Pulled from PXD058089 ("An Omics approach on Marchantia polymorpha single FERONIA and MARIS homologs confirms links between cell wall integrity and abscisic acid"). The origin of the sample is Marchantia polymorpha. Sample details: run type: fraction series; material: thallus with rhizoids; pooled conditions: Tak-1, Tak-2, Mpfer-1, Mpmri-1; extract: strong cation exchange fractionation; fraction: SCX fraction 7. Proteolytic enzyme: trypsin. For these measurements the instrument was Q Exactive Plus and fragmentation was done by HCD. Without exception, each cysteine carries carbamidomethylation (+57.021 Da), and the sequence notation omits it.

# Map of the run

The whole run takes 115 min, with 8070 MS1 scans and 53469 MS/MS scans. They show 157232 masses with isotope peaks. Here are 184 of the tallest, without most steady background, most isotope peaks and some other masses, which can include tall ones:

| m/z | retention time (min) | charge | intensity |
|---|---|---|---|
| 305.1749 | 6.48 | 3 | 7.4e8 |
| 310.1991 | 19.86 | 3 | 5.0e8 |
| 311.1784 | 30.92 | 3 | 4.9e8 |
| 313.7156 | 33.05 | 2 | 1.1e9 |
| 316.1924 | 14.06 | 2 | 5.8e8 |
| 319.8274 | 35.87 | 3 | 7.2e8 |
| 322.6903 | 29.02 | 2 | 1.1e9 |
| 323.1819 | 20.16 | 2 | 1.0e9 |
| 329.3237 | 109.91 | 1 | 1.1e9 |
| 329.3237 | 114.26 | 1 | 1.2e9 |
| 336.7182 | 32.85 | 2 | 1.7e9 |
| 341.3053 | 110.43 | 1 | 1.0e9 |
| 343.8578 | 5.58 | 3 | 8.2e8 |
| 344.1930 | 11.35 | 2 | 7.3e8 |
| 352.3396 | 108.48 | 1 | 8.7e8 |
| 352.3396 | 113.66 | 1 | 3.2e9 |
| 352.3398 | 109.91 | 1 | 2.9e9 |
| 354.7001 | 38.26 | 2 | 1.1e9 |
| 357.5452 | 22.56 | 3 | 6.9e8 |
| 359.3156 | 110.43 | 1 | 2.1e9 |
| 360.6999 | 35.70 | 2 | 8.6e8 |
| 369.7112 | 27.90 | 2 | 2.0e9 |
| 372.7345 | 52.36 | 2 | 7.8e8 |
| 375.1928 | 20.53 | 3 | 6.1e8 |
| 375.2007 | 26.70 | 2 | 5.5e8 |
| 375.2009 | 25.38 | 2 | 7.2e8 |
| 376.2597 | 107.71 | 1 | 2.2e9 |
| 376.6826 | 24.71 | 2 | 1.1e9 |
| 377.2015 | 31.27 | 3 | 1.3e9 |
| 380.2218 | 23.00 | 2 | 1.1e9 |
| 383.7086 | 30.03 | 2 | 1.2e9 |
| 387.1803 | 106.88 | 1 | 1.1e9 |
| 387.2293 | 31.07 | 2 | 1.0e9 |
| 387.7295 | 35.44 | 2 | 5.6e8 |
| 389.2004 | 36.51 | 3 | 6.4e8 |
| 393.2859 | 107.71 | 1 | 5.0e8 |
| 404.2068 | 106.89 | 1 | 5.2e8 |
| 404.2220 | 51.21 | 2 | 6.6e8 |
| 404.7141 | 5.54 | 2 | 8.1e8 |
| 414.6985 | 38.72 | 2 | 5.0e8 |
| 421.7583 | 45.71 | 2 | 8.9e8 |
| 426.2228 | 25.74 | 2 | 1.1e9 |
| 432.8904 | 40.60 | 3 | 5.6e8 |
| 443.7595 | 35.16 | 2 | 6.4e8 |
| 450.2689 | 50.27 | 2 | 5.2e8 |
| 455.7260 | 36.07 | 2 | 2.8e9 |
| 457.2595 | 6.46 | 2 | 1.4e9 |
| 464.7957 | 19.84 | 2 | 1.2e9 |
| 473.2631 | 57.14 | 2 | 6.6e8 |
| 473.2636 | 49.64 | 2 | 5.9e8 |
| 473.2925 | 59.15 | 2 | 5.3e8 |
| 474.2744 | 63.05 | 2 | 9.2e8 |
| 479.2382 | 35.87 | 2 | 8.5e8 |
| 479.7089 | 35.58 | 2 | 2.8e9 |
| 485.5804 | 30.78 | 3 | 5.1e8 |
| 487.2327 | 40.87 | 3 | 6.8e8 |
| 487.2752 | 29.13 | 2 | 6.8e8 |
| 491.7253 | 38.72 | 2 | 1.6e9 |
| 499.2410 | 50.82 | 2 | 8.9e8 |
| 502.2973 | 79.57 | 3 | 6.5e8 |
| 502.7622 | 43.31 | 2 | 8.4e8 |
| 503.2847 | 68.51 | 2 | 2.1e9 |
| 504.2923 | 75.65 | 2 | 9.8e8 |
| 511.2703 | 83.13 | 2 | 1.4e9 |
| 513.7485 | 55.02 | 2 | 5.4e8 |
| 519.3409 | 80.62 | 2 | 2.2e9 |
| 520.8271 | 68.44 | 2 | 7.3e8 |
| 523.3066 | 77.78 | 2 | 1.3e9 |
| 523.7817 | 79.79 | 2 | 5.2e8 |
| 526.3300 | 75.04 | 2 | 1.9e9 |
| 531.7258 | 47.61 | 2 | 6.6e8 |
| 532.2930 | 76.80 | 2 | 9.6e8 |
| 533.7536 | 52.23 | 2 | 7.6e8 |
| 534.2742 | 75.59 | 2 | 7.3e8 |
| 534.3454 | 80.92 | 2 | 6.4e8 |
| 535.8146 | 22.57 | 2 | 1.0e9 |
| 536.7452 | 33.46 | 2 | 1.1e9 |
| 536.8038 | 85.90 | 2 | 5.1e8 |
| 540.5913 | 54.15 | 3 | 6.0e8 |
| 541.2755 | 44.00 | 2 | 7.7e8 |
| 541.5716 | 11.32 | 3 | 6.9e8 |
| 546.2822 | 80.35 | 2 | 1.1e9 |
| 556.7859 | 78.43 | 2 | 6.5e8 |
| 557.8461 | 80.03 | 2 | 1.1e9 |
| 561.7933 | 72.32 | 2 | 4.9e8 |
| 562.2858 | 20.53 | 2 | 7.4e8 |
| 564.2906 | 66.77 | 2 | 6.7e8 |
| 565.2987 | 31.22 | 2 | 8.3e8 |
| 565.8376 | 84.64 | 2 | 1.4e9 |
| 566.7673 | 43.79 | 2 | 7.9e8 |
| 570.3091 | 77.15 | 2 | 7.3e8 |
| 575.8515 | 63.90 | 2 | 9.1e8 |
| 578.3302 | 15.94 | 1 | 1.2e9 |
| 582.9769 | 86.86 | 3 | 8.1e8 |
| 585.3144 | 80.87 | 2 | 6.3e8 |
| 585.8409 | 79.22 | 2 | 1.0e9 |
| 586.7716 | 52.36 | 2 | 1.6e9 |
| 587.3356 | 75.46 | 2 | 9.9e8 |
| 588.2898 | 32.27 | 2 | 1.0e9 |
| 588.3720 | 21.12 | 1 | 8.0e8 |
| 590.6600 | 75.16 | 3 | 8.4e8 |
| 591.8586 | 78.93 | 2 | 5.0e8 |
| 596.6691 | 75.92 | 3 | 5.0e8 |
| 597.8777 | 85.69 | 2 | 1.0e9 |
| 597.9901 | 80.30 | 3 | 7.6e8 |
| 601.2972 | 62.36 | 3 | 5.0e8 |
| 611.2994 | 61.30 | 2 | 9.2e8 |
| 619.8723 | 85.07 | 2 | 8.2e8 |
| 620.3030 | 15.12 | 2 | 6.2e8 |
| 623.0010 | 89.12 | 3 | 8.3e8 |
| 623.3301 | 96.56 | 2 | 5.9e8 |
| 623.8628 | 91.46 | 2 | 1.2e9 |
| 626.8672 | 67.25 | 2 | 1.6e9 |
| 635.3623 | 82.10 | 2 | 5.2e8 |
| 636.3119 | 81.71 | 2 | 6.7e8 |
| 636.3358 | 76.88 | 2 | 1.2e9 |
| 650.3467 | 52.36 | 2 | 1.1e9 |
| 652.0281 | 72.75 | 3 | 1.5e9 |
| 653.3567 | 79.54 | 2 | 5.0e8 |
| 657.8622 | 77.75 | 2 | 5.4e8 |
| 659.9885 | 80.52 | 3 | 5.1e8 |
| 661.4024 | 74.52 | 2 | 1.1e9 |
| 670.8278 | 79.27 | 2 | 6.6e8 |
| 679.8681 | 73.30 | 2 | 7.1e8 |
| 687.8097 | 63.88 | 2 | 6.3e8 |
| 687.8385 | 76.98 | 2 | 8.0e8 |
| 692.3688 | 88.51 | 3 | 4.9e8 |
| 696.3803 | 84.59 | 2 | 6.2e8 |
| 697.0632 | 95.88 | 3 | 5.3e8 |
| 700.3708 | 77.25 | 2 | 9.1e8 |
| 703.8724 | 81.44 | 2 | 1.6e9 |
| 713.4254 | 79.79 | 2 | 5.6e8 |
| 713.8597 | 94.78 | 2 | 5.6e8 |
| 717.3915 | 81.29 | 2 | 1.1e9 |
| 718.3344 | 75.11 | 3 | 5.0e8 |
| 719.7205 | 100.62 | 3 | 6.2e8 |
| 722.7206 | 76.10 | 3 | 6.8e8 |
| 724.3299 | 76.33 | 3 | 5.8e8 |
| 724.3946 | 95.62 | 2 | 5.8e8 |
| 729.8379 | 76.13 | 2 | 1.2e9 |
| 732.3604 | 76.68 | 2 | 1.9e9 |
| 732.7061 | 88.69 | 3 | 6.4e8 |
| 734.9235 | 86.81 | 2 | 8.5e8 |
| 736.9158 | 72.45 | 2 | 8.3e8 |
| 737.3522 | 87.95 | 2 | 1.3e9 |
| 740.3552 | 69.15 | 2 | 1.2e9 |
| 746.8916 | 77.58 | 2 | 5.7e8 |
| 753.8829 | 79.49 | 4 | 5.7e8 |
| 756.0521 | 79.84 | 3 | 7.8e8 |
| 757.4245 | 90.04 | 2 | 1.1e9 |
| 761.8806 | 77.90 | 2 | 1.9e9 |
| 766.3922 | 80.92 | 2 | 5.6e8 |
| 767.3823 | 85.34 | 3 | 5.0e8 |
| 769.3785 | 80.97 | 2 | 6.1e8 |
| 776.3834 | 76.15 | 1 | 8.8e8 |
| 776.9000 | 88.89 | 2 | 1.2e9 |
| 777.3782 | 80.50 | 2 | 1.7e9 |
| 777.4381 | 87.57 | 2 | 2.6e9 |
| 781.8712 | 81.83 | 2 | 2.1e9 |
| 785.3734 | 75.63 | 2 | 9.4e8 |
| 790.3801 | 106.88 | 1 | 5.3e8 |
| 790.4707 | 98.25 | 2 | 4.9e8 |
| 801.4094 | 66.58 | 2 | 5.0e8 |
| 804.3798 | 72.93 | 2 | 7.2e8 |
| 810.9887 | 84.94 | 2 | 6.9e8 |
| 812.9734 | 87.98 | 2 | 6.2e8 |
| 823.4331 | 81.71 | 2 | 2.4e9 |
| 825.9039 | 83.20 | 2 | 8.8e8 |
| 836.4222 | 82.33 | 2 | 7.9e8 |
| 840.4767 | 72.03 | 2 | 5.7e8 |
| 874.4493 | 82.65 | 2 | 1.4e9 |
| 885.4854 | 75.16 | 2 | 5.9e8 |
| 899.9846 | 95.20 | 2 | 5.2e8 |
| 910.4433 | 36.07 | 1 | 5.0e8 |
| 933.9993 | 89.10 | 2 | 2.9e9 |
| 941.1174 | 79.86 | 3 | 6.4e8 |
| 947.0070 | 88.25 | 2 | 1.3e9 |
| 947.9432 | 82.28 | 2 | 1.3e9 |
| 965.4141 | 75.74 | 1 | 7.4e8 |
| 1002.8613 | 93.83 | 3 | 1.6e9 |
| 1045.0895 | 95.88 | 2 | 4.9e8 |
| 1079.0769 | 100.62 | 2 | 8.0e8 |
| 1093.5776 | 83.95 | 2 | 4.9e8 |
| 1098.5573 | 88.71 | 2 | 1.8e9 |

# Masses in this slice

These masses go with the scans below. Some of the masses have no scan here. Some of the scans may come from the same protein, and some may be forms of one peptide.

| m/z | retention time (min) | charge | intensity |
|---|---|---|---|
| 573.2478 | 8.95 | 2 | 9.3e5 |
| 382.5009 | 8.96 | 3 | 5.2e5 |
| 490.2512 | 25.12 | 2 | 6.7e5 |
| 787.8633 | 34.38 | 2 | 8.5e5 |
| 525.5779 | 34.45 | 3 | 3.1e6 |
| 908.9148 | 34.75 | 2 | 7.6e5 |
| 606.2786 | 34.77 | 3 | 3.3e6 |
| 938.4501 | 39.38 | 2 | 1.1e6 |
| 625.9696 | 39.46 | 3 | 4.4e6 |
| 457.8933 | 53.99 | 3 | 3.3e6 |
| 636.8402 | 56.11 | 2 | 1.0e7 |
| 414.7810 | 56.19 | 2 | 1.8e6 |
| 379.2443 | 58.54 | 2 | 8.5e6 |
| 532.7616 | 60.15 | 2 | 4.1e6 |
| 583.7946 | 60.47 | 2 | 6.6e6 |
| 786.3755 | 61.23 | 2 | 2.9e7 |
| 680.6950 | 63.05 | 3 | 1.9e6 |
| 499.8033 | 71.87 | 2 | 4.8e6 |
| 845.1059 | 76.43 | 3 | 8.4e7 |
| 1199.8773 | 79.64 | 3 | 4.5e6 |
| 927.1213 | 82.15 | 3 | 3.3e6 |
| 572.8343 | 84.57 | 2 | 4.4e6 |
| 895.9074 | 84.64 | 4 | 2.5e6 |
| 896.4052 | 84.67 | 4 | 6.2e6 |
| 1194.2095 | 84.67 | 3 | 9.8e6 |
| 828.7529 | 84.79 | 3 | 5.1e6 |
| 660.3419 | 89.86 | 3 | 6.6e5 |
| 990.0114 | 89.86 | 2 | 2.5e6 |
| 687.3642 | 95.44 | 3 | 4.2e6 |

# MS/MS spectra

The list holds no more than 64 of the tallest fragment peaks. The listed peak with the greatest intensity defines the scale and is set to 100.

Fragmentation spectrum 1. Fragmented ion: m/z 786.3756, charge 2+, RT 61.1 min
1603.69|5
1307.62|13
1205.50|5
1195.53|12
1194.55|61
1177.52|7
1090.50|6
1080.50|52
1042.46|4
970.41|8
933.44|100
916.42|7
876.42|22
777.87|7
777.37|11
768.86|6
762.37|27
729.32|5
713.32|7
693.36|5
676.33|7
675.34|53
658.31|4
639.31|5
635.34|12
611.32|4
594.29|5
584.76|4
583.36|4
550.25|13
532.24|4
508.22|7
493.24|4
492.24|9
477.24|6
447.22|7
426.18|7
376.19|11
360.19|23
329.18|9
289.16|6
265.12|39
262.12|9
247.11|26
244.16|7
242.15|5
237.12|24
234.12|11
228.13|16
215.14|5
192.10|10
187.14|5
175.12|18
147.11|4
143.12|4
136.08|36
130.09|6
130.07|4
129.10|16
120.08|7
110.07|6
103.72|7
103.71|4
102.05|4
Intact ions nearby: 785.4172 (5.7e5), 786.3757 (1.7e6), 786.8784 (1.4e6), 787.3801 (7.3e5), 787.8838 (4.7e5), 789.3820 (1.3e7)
Matches:
1. YTINFGNSPTTSNR: 99%
From: Bulb-type lectin domain-containing protein (AXG93_2923s1010, A0A176W3V3)
Fragment assignments: imm. F 120.08, imm. Y 136.08, y1 175.12, int. TI-CO 187.14, int. TI 215.14, int. IN 228.13, int. NF-CO 234.12, a2 237.12, b2-H2O 247.11, int. NF 262.12, b2 265.12, y2 289.16, int. TIN 329.18, b3-H2O 360.19, y3 376.19, y4 477.24, b4 492.24, y10-NH3(2+) 532.24, a5 611.32, b5 639.31, y6-NH3 658.31, y6 675.34, y7 762.37, precursor-H2O(2+) 777.37, precursor-NH3(2+) 777.87, y8 876.42, y9 933.44, y10 1080.50, y11-NH3 1177.52, y11 1194.55, y12 1307.62

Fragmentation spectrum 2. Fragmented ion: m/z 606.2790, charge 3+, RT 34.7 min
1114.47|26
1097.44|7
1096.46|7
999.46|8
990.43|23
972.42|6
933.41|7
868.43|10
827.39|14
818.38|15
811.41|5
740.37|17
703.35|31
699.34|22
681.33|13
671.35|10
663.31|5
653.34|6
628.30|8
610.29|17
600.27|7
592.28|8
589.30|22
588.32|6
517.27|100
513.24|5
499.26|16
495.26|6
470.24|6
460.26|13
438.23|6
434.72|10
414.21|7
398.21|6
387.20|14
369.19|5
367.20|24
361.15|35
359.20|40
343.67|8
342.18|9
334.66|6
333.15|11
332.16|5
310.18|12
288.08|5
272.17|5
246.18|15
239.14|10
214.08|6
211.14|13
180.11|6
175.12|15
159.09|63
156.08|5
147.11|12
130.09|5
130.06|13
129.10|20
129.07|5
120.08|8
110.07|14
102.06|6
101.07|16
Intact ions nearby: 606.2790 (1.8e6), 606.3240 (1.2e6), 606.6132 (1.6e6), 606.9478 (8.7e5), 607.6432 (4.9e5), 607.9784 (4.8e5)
Matches:
1. ETRPGSAQGDDWGTPSR: 99%
From: RRM domain-containing protein (AXG93_3415s1200, A0A176WEC9)
Fragment assignments: imm. Q 101.07, a1 102.06, imm. W 159.09, y1 175.12, y3(2+) 180.11, int. GDD 288.08, y3-NH3 342.18, y6-NH3(2+) 343.67, y3 359.20, b3-H2O 369.19, b3 387.20, int. RPGS 398.21, b8(2+) 414.21, y5-H2O 499.26, y5 517.27, precursor-H2O(3+) 600.27, b6-H2O 610.29, b6 628.30, a7 671.35, b7-H2O 681.33, b7 699.34, y6 703.35, y7 818.38, b8 827.39, y8 933.41, y9-H2O 972.42, y9 990.43, b10 999.46, b11-H2O 1096.46, b11-NH3 1097.44, b11 1114.47

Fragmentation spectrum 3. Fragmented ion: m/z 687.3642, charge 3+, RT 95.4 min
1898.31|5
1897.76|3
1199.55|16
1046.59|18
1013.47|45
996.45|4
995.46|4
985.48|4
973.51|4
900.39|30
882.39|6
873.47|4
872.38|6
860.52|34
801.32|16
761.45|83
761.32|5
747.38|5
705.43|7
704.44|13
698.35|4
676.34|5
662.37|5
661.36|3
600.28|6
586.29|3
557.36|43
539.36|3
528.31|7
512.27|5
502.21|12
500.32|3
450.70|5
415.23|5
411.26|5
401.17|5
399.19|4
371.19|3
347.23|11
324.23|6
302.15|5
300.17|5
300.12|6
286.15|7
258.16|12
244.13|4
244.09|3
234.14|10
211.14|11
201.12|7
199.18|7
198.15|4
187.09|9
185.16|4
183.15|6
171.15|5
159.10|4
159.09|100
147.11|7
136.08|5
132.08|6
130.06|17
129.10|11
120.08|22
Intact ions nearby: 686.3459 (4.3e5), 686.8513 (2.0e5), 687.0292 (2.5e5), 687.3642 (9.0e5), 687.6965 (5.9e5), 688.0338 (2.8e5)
Matches:
1. DKEEPSDVLWVGFPLLSK picked at isotope +1: 99%
From: RRM domain-containing protein (AXG93_3415s1200, A0A176WEC9)
Fragment assignments: imm. F 120.08, y1-H2O 129.10, y1 147.11, imm. W 159.09, int. PL-CO 183.15, b3(2+) 187.09, int. LS 201.12, int. PL 211.14, y2 234.14, b2 244.13, int. WV-CO 258.16, int. WV 286.15, int. PSD 300.12, int. LW 300.17, int. GFP 302.15, int. PLL 324.23, y3 347.23, int. PSDV 399.19, b7(2+) 401.17, int. PLLS 411.26, int. GFPL 415.23, b8(2+) 450.70, b4 502.21, int. PSDVL 512.27, y5-H2O 539.36, y5 557.36, b10(2+) 600.28, int. PSDVLW 698.35, y6 704.44, y7 761.45, b7 801.32, y8 860.52, b8-H2O 882.39, b8 900.39, a9 985.48, b9-H2O 995.46, b9-NH3 996.45, b9 1013.47, y9 1046.59, b10 1199.55

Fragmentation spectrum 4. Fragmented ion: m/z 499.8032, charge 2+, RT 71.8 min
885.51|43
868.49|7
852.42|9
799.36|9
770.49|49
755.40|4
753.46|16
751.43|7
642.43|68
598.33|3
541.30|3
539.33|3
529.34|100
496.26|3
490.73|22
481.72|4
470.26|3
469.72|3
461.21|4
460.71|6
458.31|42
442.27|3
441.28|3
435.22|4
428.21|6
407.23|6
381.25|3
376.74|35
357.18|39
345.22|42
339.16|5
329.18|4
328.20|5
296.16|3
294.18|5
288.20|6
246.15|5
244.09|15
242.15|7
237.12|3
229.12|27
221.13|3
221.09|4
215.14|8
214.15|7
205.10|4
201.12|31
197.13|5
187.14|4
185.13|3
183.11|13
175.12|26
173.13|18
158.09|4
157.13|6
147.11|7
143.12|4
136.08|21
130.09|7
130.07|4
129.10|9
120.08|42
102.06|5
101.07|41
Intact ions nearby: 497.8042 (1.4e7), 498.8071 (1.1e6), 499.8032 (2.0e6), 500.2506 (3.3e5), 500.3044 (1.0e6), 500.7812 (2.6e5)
Matches:
1. LDQLALGLR: 99%
From: ZFYVE26-like TPR repeats domain-containing protein (AXG93_4193s1000, A0A176W3S7)
Fragment assignments: imm. Q 101.07, int. LA-CO 157.13, y1-NH3 158.09, y1 175.12, int. LA 185.13, a2 201.12, int. QL-CO 214.15, b2 229.12, int. QL 242.15, int. DQ 244.09, y2 288.20, y3-NH3 328.20, a3 329.18, b3-H2O 339.16, y3 345.22, b3 357.18, int. DQLA 428.21, y4-NH3 441.28, a4 442.27, y4 458.31, b4 470.26, y5 529.34, b5 541.30, y6 642.43, y7-NH3 753.46, y7 770.49, y8-NH3 868.49, y8 885.51

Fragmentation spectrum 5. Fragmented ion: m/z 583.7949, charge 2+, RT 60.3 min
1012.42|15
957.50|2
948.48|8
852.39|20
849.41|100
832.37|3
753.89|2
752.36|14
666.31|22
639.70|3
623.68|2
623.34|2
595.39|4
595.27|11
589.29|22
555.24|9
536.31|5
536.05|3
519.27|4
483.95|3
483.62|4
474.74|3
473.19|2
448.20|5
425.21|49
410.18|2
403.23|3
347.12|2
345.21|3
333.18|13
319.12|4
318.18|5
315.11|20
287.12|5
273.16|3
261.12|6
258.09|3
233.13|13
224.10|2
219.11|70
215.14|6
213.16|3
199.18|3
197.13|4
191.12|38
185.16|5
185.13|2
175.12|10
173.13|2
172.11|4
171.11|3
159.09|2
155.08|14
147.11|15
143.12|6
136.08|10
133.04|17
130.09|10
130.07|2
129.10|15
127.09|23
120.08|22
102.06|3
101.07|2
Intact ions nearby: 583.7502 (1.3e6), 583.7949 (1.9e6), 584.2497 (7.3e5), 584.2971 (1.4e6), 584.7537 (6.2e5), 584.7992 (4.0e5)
Matches:
1. AFVPYGEVER: 99%
From: RRM domain-containing protein (AXG93_3415s1200, A0A176WEC9)
Fragment assignments: imm. E 102.06, imm. F 120.08, imm. Y 136.08, y1 175.12, a2 191.12, int. VP 197.13, b2 219.11, int. PY-CO 233.13, int. PY 261.12, b3 318.18, y3 403.23, y7(2+) 425.21, y8(2+) 474.74, y5 589.29, y6 752.36, y7 849.41, y8 948.48
Likely interfering peptide: GPCWAFDGEK (2+), giving y1 147.11, b2 155.08, b3 315.11, y3 333.18, y4 448.20, y5 595.27, y6 666.31, y7 852.39, y8 1012.42

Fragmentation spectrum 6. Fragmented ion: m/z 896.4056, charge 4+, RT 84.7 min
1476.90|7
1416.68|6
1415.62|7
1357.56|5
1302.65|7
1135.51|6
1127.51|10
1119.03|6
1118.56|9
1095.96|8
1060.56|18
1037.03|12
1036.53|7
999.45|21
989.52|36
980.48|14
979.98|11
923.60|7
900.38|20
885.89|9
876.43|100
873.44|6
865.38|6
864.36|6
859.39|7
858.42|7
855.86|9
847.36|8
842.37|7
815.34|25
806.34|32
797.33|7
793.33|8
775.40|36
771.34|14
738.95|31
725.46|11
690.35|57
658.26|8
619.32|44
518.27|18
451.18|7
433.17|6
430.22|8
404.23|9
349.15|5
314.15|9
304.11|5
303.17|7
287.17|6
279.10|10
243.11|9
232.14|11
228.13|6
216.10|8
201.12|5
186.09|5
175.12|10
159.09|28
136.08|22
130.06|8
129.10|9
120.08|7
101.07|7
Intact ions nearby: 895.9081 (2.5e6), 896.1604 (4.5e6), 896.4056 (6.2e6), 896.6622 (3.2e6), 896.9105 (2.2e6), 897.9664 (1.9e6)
Matches:
1. NDGAHYIEVQDDGNTVMYN[Deamidated]AANQAIWATNTAGR picked at isotope +1: 70%
2. NDGAHYIEVQDDGN[Deamidated]TVMYNAANQAIWATNTAGR picked at isotope +1: 5%
3. NDGAHYIEVQDDGNTVMYNAAN[Deamidated]QAIWATNTAGR picked at isotope +1: 5%
4. NDGAHYIEVQDDGNTVMYNAANQAIWATNTAGR picked at isotope +2: 5%
From: Bulb-type lectin domain-containing protein (AXG93_2923s1010, A0A176W3V3)
Fragment assignments, taking the likeliest candidate: imm. Q 101.07, imm. Y 136.08, imm. W 159.09, y1 175.12, int. AN 186.09, int. TV 201.12, int. NT 216.10, int. VQ 228.13, y2 232.14, int. NQ 243.11, int. YN[Deamidated] 279.10, y3 303.17, int. ANQ 314.15, y4 404.23, y5 518.27, y6 619.32, b6 658.26, y7 690.35, b7 771.34, b15-H2O(2+) 806.34, b15(2+) 815.34, b16-H2O(2+) 855.86, y8-H2O 858.42, y8-NH3 859.39, y8 876.43, b8 900.38, y9 989.52, b9 999.45, y10 1060.56, b20-H2O(2+) 1095.96, b10 1127.51, y12 1302.65, b12 1357.56

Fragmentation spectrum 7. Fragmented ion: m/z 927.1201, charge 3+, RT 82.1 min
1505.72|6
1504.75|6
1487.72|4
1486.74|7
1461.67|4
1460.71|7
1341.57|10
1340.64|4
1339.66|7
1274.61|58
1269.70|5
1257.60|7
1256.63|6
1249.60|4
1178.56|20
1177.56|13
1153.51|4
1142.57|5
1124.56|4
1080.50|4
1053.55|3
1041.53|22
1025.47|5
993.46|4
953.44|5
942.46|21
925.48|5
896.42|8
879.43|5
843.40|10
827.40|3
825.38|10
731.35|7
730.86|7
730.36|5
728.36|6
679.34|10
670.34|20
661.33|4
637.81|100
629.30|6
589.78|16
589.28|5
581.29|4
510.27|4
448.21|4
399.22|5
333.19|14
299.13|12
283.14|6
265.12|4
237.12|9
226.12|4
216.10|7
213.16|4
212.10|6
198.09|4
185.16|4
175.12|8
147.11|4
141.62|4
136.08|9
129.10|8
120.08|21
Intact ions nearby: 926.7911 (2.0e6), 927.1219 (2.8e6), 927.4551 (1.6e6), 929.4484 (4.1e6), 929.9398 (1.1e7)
Matches:
1. VTTAHAFDVVTNTFPPSNGQFVDTGR picked at isotope +1: 99%
From: Bulb-type lectin domain-containing protein (AXG93_2923s1010, A0A176W3V3)
Fragment assignments: imm. F 120.08, y1 175.12, y4-NH3(2+) 216.10, int. PSN 299.13, y3 333.19, y4 448.21, b5 510.27, y11(2+) 589.28, y11(2+) isotope 589.78, y12-NH3(2+) 629.30, y12(2+) 637.81, b13-H2O(2+) 670.34, b13(2+) 679.34, b8-H2O 825.38, b8 843.40, y8 879.43, b9 942.46, y9 993.46, b10 1041.53, y10 1080.50, b11-H2O 1124.56, b11 1142.57, y11 1177.56, y11 isotope 1178.56, b12 1256.63, y12-NH3 1257.60, y12 1274.61, b13-H2O 1339.66, b13-NH3 1340.64, b14-H2O 1486.74, b14-NH3 1487.72, b14 1504.75

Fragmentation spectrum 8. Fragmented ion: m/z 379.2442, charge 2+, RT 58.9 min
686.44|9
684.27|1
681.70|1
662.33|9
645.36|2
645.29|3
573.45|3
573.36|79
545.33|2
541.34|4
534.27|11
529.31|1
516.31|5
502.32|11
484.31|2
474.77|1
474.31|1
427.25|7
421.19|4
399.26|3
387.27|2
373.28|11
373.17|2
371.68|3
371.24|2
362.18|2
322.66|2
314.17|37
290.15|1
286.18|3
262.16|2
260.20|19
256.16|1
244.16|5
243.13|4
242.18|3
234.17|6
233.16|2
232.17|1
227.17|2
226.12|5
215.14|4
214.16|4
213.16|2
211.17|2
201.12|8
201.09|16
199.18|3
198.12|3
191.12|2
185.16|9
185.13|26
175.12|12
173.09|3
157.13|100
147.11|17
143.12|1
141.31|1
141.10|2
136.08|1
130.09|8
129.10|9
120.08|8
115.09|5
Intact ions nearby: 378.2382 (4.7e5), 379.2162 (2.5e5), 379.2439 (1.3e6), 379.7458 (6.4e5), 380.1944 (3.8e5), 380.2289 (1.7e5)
Matches:
1. ALAELLK: 45%
2. AIAEILK: 45%
From: Uncharacterized protein (Mp_4g21830, A0AAF6BCF1)
Fragment assignments, taking the likeliest candidate: y1-H2O 129.10, y1-NH3 130.09, y1 147.11, a2 157.13, int. AE-CO 173.09, b2 185.13, int. LL-CO 199.18, int. AE 201.09, int. EL-CO 215.14, int. LL 227.17, y2-H2O 242.18, int. EL 243.13, b3 256.16, y2 260.20, int. LAE 314.17, y3 373.28, int. LAEL 427.25, y4-H2O 484.31, y4 502.32, y5 573.36, y6 686.44

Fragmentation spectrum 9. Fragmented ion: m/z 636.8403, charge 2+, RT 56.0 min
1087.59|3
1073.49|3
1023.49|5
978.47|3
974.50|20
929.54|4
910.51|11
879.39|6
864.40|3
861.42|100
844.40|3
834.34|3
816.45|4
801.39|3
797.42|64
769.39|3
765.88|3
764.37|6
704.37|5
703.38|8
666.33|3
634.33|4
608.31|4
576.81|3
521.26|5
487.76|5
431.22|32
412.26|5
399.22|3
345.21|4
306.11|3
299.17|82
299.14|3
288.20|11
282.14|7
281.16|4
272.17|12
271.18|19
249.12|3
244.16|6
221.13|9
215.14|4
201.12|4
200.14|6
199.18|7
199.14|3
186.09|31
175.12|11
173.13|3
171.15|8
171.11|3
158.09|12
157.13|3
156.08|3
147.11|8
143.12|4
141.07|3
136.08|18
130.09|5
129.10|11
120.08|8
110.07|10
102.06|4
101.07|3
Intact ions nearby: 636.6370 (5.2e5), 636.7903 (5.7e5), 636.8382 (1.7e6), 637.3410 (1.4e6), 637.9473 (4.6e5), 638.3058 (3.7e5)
Matches:
1. NALLPSM[Oxidation]QNLR: 99%
From: Bulb-type lectin domain-containing protein (AXG93_2923s1010, A0A176W3V3)
Fragment assignments: imm. Q 101.07, a2 158.09, y1 175.12, b2 186.09, a3 271.18, b3-H2O 281.16, b3-NH3 282.14, y2 288.20, b3 299.17, y7-CH4SO(2+) 399.22, b4 412.26, y7(2+) 431.22, y8(2+) 487.76, y6 764.37, y7-CH4SO 797.42, y7-NH3 844.40, y7 861.42, y8-CH4SO 910.51, y8 974.50, y9 1087.59

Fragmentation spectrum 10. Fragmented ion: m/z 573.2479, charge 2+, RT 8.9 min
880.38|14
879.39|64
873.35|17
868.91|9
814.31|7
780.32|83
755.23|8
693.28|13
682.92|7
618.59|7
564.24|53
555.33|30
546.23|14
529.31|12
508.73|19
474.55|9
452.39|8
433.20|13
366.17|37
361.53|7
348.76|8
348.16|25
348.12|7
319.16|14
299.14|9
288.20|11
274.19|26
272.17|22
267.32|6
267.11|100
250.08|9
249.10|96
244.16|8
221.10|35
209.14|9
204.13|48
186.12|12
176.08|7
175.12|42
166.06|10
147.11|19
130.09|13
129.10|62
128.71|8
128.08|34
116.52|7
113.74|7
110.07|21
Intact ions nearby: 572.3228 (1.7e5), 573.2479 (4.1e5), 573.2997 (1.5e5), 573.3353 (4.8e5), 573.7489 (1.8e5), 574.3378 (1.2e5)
Matches:
1. EHVSEMNDGK: 99%
From: Uncharacterized protein (Mp_4g21830, A0AAF6BCF1)
Fragment assignments: imm. H 110.07, y1-H2O 129.10, y1-NH3 130.09, y1 147.11, y2-H2O 186.12, y2 204.13, b2-H2O 249.10, b2 267.11, y3 319.16, b3-H2O 348.16, b3 366.17, y4 433.20, y9(2+) 508.73, y5-H2O 546.23, y5 564.24, y6 693.28, y7 780.32, y8 879.39

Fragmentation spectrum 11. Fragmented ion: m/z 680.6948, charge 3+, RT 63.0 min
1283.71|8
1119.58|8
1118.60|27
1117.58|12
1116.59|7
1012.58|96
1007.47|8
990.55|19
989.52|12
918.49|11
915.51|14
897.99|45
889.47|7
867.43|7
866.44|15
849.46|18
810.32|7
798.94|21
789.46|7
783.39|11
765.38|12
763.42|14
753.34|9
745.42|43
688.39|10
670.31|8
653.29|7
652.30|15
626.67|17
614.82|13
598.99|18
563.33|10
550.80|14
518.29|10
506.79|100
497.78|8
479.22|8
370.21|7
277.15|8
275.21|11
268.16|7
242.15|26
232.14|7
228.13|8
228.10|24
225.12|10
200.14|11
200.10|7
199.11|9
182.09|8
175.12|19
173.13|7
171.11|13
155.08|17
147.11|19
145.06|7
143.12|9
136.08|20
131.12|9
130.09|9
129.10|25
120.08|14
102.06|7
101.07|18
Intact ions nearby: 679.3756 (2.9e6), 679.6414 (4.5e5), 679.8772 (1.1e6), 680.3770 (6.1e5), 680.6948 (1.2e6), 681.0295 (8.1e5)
Matches:
1. GSTPTAGNAGTLPGIGGIGGEKK: 99%
From: Uncharacterized protein (Mp_4g21830, A0AAF6BCF1)
Fragment assignments: imm. E 102.06, y1-H2O 129.10, y1-NH3 130.09, int. GI-CO 143.12, b2 145.06, y1 147.11, int. PG 155.08, int. GI 171.11, int. TP 199.11, b3-H2O 228.10, int. GIG 228.13, int. LPG 268.16, y2 275.21, y11-H2O(2+) 497.78, y11(2+) 506.79, y5 518.29, y12(2+) 563.33, y20(3+) 598.99, y7 688.39, y8 745.42, y17(2+) 763.42, y18(2+) 798.94, y19(2+) 849.46, y20-NH3(2+) 889.47, y20(2+) 897.99, y10 915.51, y11 1012.58

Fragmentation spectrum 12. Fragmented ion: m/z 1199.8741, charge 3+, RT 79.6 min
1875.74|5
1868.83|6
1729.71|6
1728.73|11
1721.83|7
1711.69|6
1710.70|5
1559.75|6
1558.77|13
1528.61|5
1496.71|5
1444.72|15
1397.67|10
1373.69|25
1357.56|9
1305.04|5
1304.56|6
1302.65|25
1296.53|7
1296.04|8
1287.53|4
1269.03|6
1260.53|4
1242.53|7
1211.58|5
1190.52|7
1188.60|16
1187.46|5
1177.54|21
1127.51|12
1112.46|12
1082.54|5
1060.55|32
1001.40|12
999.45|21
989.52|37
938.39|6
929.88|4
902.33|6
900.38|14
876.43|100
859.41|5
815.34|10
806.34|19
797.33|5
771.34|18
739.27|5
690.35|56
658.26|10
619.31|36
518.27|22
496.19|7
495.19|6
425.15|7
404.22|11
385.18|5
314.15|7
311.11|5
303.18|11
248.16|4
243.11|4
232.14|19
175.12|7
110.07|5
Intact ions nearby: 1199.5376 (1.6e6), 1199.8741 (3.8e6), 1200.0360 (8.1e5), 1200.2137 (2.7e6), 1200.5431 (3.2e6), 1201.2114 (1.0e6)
Matches:
1. NDGAHYIEVQDDGNTVM[Oxidation]YNAANQAIWATNTAGR picked at isotope +1: 99%
From: Bulb-type lectin domain-containing protein (AXG93_2923s1010, A0A176W3V3)
Fragment assignments: imm. H 110.07, y1 175.12, y2 232.14, int. NQ 243.11, y3 303.18, int. M[Oxidation]Y 311.11, int. ANQ 314.15, int. AANQ 385.18, y4 404.22, int. M[Oxidation]YN 425.15, b5 495.19, int. M[Oxidation]YNA 496.19, y5 518.27, y6 619.31, b6 658.26, y7 690.35, b7 771.34, b15-H2O(2+) 806.34, b15(2+) 815.34, y8-NH3 859.41, y8 876.43, b8 900.38, b17-NH3(2+) 929.88, b17(2+) 938.39, y9 989.52, b9 999.45, y10 1060.55, b20(2+) 1112.46, b10 1127.51, b11 1242.53, b23-NH3(2+) 1260.53, b23(2+) 1269.03, b24-NH3(2+) 1296.04, y12 1302.65, b24(2+) 1304.56, b12 1357.56, y13 1373.69, y14 1444.72, y15 1558.77, y16 1721.83, b16 1728.73

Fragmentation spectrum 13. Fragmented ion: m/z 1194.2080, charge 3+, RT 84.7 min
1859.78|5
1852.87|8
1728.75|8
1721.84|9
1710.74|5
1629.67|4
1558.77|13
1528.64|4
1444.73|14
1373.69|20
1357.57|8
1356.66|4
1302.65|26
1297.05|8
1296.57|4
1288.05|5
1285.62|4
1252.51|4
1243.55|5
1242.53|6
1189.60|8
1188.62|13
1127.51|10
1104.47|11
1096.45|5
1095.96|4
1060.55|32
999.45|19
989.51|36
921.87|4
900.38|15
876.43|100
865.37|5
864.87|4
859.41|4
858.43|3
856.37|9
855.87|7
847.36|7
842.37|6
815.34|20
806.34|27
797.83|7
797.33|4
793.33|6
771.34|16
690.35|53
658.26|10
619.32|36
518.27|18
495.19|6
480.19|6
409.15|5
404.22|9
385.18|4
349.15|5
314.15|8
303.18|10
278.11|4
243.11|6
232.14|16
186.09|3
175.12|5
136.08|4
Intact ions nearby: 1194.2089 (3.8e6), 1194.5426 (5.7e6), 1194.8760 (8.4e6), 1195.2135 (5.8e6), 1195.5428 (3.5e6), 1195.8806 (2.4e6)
Matches:
1. NDGAHYIEVQDDGNTVMYNAANQAIWATNTAGR: 99%
From: Bulb-type lectin domain-containing protein (AXG93_2923s1010, A0A176W3V3)
Fragment assignments: imm. Y 136.08, y1 175.12, int. NA 186.09, y2 232.14, int. NQ 243.11, int. YN 278.11, y3 303.18, int. ANQ 314.15, int. YNA 349.15, int. AANQ 385.18, y4 404.22, int. MYN 409.15, int. MYNA 480.19, b5 495.19, y5 518.27, y6 619.32, b6 658.26, y7 690.35, b7 771.34, b15-H2O(2+) 806.34, b15(2+) 815.34, b16-H2O(2+) 855.87, b16-NH3(2+) 856.37, y8-H2O 858.43, y8-NH3 859.41, b16(2+) 864.87, b16(2+) isotope 865.37, y8 876.43, b8 900.38, y9 989.51, b9 999.45, y10 1060.55, b20(2+) 1104.47, b10 1127.51, y11 1188.62, b11 1242.53, b23-NH3(2+) 1252.51, y12-NH3 1285.62, b24-NH3(2+) 1288.05, y12 1302.65, y13-NH3 1356.66, b12 1357.57, y13 1373.69, y14 1444.73, b14 1528.64, y15 1558.77, b15 1629.67, b16-H2O 1710.74, y16 1721.84, b16 1728.75, y17 1852.87, b17 1859.78

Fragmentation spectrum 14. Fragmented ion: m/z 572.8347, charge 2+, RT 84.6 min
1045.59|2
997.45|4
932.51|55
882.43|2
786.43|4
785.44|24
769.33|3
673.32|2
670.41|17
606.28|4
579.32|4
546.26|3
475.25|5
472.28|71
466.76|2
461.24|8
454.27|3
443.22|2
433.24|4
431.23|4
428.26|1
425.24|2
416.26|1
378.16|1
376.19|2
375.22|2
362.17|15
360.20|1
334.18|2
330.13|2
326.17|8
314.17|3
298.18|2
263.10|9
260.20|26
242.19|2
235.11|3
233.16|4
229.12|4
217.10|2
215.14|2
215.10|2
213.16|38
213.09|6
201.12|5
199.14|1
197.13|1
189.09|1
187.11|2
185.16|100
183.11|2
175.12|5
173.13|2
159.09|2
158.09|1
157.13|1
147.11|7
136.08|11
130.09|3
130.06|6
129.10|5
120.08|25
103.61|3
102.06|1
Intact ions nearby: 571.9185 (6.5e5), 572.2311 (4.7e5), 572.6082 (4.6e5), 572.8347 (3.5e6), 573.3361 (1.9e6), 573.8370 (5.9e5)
Matches:
1. VIFDVVPDIK: 99%
From: ZFYVE26-like TPR repeats domain-containing protein (AXG93_4193s1000, A0A176W3S7)
Fragment assignments: imm. F 120.08, y1-H2O 129.10, y1-NH3 130.09, y1 147.11, a2 185.16, int. DV-CO 187.11, int. VP 197.13, int. VV 199.14, int. DI-CO 201.12, int. PD 213.09, b2 213.16, int. DV 215.10, int. DI 229.12, int. FD-CO 235.11, y2-H2O 242.19, y2 260.20, int. FD 263.10, int. DVV 314.17, int. PDI 326.17, int. FDV 362.17, y3 375.22, int. IFD 376.19, int. VPDI 425.24, y4-H2O 454.27, int. FDVV 461.24, y8(2+) 466.76, y4 472.28, b4 475.25, y6 670.41, y7 785.44, y8 932.51, y9 1045.59

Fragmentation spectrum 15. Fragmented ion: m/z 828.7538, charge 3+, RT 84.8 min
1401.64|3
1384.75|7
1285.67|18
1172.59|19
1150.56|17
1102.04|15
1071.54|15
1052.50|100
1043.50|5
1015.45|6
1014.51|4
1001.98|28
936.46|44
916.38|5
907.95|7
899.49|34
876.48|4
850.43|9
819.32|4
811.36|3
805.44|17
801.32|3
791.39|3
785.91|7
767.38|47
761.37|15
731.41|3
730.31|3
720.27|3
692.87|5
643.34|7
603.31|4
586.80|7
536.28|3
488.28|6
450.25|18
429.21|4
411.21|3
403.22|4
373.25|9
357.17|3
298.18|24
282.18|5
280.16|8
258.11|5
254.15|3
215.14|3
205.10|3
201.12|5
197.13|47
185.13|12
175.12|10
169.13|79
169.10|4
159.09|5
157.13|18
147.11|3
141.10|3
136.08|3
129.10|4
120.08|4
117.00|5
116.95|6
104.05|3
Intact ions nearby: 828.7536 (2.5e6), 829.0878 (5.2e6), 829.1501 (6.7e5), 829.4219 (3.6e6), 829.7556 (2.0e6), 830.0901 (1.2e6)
Matches:
1. LAPVTMGDEWVLTGDPAKDDVVR: 99%
From: ZFYVE26-like TPR repeats domain-containing protein (AXG93_4193s1000, A0A176W3S7)
Fragment assignments: imm. M 104.05, int. AP-CO 141.10, a2 157.13, imm. W 159.09, int. AP 169.10, int. PV-CO 169.13, y1 175.12, b2 185.13, int. PV 197.13, int. VT 201.12, int. LT 215.14, int. PVT-H2O 280.16, b3 282.18, int. PVT 298.18, y3 373.25, int. PVTM 429.21, y8(2+) 450.25, y4 488.28, y10(2+) 536.28, y11(2+) 586.80, y5 603.31, y12(2+) 643.34, y13(2+) 692.87, y6 731.41, b8-H2O 767.38, y14(2+) 785.91, y15(2+) 850.43, y8 899.49, y16(2+) 907.95, y17(2+) 936.46, y18(2+) 1001.98, y9 1014.51, y19-H2O(2+) 1043.50, y19(2+) 1052.50, y10 1071.54, y20(2+) 1102.04, y21(2+) 1150.56, y11 1172.59, y12 1285.67, y13 1384.75

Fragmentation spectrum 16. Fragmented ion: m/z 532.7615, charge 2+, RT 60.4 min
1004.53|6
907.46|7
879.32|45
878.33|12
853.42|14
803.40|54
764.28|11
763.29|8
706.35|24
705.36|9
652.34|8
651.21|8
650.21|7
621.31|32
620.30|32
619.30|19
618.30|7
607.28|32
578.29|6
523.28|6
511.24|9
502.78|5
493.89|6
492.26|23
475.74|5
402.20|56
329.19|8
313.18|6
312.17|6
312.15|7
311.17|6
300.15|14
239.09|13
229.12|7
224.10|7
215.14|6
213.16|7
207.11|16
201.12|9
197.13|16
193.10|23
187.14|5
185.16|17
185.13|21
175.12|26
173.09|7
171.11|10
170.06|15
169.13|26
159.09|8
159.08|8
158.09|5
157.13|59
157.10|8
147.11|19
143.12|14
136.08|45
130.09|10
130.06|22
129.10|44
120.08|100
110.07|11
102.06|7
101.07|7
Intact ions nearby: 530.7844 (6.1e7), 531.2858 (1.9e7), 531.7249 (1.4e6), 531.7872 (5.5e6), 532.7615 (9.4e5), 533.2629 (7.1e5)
Matches:
1. GGFPVDYGPR: 99%
From: RRM domain-containing protein (AXG93_3415s1200, A0A176WEC9)
Fragment assignments: imm. F 120.08, imm. Y 136.08, y1-NH3 158.09, y1 175.12, int. PVD 312.15, y3 329.19, y7(2+) 402.20, y8(2+) 475.74, y4 492.26, y5 607.28, y6 706.35, y7 803.40

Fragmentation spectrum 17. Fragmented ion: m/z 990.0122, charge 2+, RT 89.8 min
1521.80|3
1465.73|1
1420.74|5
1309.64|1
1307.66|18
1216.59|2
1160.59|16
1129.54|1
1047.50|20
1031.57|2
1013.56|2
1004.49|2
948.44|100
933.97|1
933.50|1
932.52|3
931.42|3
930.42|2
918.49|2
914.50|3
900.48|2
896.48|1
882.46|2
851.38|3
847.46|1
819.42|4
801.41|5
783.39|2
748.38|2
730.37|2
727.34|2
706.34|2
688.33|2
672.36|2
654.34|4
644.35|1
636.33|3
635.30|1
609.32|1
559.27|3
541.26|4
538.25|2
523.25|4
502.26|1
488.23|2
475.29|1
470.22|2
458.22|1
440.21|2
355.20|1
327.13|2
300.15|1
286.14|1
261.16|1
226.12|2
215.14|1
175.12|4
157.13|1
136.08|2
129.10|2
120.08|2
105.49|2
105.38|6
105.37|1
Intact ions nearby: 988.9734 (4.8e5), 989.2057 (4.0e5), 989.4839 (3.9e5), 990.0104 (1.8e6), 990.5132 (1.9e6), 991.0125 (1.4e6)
Matches:
1. LADGTTLFLVPPSEFSER: 99%
From: RRM domain-containing protein (AXG93_3415s1200, A0A176WEC9)
Fragment assignments: imm. F 120.08, a2 157.13, y1 175.12, int. TL 215.14, int. LF 261.16, b3 300.15, b5-H2O 440.21, b5 458.22, int. TLFL 475.29, y4 538.25, b6-H2O 541.26, b6 559.27, a7 644.35, y11(2+) 654.34, b7 672.36, b8-H2O 801.41, b8 819.42, y7 851.38, b9-H2O 914.50, y8-H2O 930.42, y8-NH3 931.42, b9 932.52, y8 948.44, b10-H2O 1013.56, b10 1031.57, y9 1047.50, y10 1160.59, y11 1307.66, y12 1420.74, y13 1521.80

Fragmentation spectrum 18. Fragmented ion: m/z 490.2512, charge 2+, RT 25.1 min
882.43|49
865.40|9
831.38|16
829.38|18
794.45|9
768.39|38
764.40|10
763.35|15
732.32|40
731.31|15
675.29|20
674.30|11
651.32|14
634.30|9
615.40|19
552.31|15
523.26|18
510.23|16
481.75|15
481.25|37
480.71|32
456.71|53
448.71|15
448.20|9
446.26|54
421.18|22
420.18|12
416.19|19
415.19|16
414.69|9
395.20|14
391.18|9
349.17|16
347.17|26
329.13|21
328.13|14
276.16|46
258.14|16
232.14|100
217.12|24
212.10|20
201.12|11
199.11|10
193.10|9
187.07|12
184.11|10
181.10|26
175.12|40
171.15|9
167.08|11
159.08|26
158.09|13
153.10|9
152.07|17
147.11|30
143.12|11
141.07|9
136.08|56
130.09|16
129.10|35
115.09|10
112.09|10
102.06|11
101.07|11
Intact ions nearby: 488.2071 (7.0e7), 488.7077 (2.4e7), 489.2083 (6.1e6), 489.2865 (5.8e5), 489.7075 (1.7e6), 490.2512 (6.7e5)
Matches:
1. QSLQQYGR: 99%
From: ZFYVE26-like TPR repeats domain-containing protein (AXG93_4193s1000, A0A176W3S7)
Fragment assignments: a1 101.07, imm. R-NH3 112.09, imm. Y 136.08, y1-NH3 158.09, y1 175.12, y2 232.14, y3 395.20, y4 523.26, y5-NH3 634.30, y5 651.32, y6 764.40

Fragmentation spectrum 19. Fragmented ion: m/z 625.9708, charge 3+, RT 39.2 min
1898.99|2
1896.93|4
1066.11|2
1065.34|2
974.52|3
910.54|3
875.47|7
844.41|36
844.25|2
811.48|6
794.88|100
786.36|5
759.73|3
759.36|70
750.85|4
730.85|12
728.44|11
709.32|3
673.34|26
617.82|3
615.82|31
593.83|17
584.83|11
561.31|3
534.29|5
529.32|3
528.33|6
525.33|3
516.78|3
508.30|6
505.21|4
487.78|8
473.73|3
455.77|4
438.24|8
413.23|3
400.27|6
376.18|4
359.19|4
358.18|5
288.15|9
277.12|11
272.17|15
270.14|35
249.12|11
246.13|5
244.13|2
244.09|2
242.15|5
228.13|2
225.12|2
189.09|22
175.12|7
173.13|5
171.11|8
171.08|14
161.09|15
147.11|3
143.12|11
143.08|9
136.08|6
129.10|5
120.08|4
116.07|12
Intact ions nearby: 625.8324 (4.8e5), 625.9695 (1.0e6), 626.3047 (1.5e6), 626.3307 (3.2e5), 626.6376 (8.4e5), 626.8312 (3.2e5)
Matches:
1. STVAGDDYNQGSGVPRPR: 99%
From: RRM domain-containing protein (AXG93_3415s1200, A0A176WEC9)
Fragment assignments: imm. Y 136.08, int. VA-CO 143.12, a2 161.09, b2-H2O 171.08, int. VA 171.11, y1 175.12, b2 189.09, int. VAG 228.13, int. AGD 244.09, int. SGV 244.13, b3-H2O 270.14, y2 272.17, b3 288.15, b4 359.19, y4-NH3 508.30, y4 525.33, y10(2+) 534.29, y11(2+) 615.82, y12(2+) 673.34, y13(2+) 730.85, y14-NH3(2+) 750.85, y14(2+) 759.36, y15-NH3(2+) 786.36, y15(2+) 794.88, y16(2+) 844.41

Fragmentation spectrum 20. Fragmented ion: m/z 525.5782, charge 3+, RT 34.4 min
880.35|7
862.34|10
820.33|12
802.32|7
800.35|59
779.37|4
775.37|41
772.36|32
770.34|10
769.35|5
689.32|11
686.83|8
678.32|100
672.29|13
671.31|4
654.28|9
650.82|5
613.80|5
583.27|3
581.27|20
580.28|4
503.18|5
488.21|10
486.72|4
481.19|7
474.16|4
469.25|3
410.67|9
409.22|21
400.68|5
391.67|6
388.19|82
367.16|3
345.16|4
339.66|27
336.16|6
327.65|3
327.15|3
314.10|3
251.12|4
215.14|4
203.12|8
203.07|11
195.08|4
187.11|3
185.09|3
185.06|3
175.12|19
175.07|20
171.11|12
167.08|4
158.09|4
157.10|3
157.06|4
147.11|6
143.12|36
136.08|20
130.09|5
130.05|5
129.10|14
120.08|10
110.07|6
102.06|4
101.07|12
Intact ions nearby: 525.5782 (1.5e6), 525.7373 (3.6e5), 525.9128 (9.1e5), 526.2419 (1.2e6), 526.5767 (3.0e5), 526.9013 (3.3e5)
Matches:
1. DSERPSQPPGDSFR: 99%
From: RRM domain-containing protein (AXG93_3415s1200, A0A176WEC9)
Fragment assignments: imm. Q 101.07, imm. E 102.06, imm. F 120.08, int. PS-CO 157.10, y1-NH3 158.09, int. PS-H2O 167.08, a2 175.07, y1 175.12, b2-H2O 185.06, int. PS 185.09, b2 203.07, b3-H2O 314.10, b6-H2O(2+) 327.65, y6(2+) 339.66, int. PPGD 367.16, y7(2+) 388.19, b7-H2O(2+) 391.67, b7(2+) 400.68, y3 409.22, int. RPSQ 469.25, b4 488.21, y5 581.27, y11-NH3(2+) 613.80, b6-H2O 654.28, b6 672.29, y6 678.32, y12(2+) 686.83, a7 772.36, y7 775.37, b7 800.35

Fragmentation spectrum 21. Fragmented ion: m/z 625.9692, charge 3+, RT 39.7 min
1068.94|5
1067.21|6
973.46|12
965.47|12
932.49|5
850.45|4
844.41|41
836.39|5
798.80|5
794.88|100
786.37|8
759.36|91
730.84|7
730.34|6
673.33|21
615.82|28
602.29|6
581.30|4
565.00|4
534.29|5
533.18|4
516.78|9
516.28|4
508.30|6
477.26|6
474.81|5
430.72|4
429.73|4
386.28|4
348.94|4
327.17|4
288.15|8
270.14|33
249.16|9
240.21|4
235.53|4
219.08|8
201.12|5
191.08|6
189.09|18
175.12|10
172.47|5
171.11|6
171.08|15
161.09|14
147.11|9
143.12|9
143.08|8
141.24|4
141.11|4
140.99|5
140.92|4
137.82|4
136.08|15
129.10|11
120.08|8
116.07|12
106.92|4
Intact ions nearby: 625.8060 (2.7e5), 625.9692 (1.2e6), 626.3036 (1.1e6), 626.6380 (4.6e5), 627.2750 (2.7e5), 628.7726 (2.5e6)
The same precursor as scan 19. Shared peaks include scan 19's y1, y10(2+), y11(2+), y12(2+), y13(2+), y14(2+), y15(2+) and y16(2+).
Matches:
1. STVAGDDYNQGSGVPRPR: 99%
From: RRM domain-containing protein (AXG93_3415s1200, A0A176WEC9)
Fragment assignments: imm. Y 136.08, int. VA-CO 143.12, a2 161.09, b2-H2O 171.08, int. VA 171.11, y1 175.12, b2 189.09, int. TV 201.12, b3-H2O 270.14, b3 288.15, y9(2+) 477.26, y4-NH3 508.30, y10(2+) 534.29, y11(2+) 615.82, y12(2+) 673.33, y13(2+) 730.84, y14(2+) 759.36, y15-NH3(2+) 786.37, y15(2+) 794.88, y16(2+) 844.41

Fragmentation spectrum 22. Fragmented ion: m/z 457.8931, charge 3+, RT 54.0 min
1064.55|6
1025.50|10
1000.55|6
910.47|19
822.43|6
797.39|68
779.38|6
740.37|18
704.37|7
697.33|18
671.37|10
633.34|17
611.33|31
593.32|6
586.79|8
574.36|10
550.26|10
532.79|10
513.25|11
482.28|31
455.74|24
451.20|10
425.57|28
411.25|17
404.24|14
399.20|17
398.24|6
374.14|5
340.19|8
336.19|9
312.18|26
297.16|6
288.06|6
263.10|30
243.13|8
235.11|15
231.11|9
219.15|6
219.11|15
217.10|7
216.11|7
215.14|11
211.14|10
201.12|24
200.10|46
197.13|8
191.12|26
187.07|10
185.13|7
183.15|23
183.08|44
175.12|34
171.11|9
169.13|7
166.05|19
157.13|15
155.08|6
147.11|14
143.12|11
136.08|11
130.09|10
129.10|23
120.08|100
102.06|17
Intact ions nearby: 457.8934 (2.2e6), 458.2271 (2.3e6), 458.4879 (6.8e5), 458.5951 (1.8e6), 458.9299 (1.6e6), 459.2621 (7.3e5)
Matches:
1. AQFDLGEEAVHR: 99%
From: ZFYVE26-like TPR repeats domain-containing protein (AXG93_4193s1000, A0A176W3S7)
Fragment assignments: imm. E 102.06, imm. F 120.08, int. LG-CO 143.12, int. LG 171.11, y1 175.12, b2-NH3 183.08, int. GE 187.07, b2 200.10, int. FD-CO 235.11, int. FD 263.10, y5-H2O(2+) 297.16, y2 312.18, y7(2+) 399.20, y3 411.25, y8(2+) 455.74, y4 482.28, y9(2+) 513.25, y10(2+) 586.79, y5-H2O 593.32, y5 611.33, y6 740.37, y7-H2O 779.38, y7 797.39, y8 910.47, y9 1025.50

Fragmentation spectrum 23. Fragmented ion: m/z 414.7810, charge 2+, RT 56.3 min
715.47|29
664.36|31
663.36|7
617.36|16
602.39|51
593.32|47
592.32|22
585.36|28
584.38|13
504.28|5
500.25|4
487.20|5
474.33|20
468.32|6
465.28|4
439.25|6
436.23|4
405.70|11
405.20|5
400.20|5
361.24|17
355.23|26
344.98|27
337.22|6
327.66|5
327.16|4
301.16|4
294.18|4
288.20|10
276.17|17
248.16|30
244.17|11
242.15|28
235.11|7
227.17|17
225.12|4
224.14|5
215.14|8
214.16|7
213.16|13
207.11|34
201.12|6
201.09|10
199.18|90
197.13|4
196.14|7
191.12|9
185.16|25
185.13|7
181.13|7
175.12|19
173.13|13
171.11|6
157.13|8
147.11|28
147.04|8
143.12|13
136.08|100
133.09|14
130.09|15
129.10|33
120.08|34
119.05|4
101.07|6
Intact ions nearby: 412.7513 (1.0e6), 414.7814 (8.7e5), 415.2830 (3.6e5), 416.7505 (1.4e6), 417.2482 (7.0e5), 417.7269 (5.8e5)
Matches:
1. IIQLITK: 99%
From: Neurochondrin (Mp_1g15930, A0AAF6AQM8)
Fragment assignments: imm. Q 101.07, y1-H2O 129.10, y1-NH3 130.09, y1 147.11, a2 199.18, b2 227.17, y2 248.16, b3-H2O 337.22, b3 355.23, y3 361.24, b4 468.32, y4 474.33, y5-H2O 584.38, y5-NH3 585.36, y5 602.39, y6 715.47

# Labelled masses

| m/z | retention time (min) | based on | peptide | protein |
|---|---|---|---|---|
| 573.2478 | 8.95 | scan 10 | EHVSEMNDGK | Uncharacterized protein (A0AAF6BCF1) |
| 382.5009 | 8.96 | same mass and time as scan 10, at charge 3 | EHVSEMNDGK | Uncharacterized protein (A0AAF6BCF1) |
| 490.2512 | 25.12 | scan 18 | QSLQQYGR | ZFYVE26-like TPR repeats domain-containing protein (A0A176W3S7) |
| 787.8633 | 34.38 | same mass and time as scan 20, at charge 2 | DSERPSQPPGDSFR | RRM domain-containing protein (A0A176WEC9) |
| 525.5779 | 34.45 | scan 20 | DSERPSQPPGDSFR | RRM domain-containing protein (A0A176WEC9) |
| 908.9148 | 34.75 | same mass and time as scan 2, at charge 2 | ETRPGSAQGDDWGTPSR | RRM domain-containing protein (A0A176WEC9) |
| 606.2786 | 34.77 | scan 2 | ETRPGSAQGDDWGTPSR | RRM domain-containing protein (A0A176WEC9) |
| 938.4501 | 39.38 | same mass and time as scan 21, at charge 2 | STVAGDDYNQGSGVPRPR | RRM domain-containing protein (A0A176WEC9) |
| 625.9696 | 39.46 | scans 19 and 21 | STVAGDDYNQGSGVPRPR | RRM domain-containing protein (A0A176WEC9) |
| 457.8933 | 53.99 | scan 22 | AQFDLGEEAVHR | ZFYVE26-like TPR repeats domain-containing protein (A0A176W3S7) |
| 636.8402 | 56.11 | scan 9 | NALLPSM[Oxidation]QNLR | Bulb-type lectin domain-containing protein (A0A176W3V3) |
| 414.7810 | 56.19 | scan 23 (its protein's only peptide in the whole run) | IIQLITK | Neurochondrin (A0AAF6AQM8) (rests on one peptide) |
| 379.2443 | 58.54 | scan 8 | ALAELLK (I or L uncertain) | Uncharacterized protein (A0AAF6BCF1) |
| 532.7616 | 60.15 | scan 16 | GGFPVDYGPR | RRM domain-containing protein (A0A176WEC9) |
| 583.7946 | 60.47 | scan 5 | AFVPYGEVER | RRM domain-containing protein (A0A176WEC9) |
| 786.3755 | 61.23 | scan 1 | YTINFGNSPTTSNR | Bulb-type lectin domain-containing protein (A0A176W3V3) |
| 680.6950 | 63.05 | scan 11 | GSTPTAGNAGTLPGIGGIGGEKK | Uncharacterized protein (A0AAF6BCF1) |
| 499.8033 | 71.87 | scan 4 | LDQLALGLR | ZFYVE26-like TPR repeats domain-containing protein (A0A176W3S7) |
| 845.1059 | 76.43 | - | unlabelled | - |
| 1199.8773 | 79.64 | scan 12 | NDGAHYIEVQDDGNTVM[Oxidation]YNAANQAIWATNTAGR picked at isotope +1 | Bulb-type lectin domain-containing protein (A0A176W3V3) |
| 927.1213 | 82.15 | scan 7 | VTTAHAFDVVTNTFPPSNGQFVDTGR picked at isotope +1 | Bulb-type lectin domain-containing protein (A0A176W3V3) |
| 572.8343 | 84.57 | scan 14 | VIFDVVPDIK | ZFYVE26-like TPR repeats domain-containing protein (A0A176W3S7) |
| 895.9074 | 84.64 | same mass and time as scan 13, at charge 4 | NDGAHYIEVQDDGNTVMYNAANQAIWATNTAGR | Bulb-type lectin domain-containing protein (A0A176W3V3) |
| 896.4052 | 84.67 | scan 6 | NDGAHYIEVQDDGNTVMYN[Deamidated]AANQAIWATNTAGR picked at isotope +1 (uncertain) | Bulb-type lectin domain-containing protein (A0A176W3V3) |
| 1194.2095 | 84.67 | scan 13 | NDGAHYIEVQDDGNTVMYNAANQAIWATNTAGR | Bulb-type lectin domain-containing protein (A0A176W3V3) |
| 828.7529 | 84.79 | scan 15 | LAPVTMGDEWVLTGDPAKDDVVR | ZFYVE26-like TPR repeats domain-containing protein (A0A176W3S7) |
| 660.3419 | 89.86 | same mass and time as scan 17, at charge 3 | LADGTTLFLVPPSEFSER | RRM domain-containing protein (A0A176WEC9) |
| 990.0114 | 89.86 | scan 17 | LADGTTLFLVPPSEFSER | RRM domain-containing protein (A0A176WEC9) |
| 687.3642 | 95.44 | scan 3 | DKEEPSDVLWVGFPLLSK picked at isotope +1 | RRM domain-containing protein (A0A176WEC9) |

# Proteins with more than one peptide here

- Scans 1, 6, 7, 9, 12 and 13: 4 peptides of Bulb-type lectin domain-containing protein (AXG93_2923s1010, A0A176W3V3). These scans cover residues 138-148, 161-186, 340-353 and 433-465 of its 465 residues.
- Scans 2, 3, 5, 16, 17, 19, 20 and 21: 7 peptides of RRM domain-containing protein (AXG93_3415s1200, A0A176WEC9). These scans cover residues 35-44, 236-252, 277-290, 314-331, 340-349, 576-593 and 727-744 of its 1251 residues.
- Scans 4, 14, 15, 18 and 22: 5 peptides of ZFYVE26-like TPR repeats domain-containing protein (AXG93_4193s1000, A0A176W3S7). These scans cover residues 896-905, 1150-1161, 1827-1834, 1964-1972 and 2130-2152 of its 2862 residues.
- Scans 8, 10 and 11: 3 peptides of Uncharacterized protein (Mp_4g21830, A0AAF6BCF1). These scans cover residues 130-152, 272-278 and 590-599 of its 605 residues.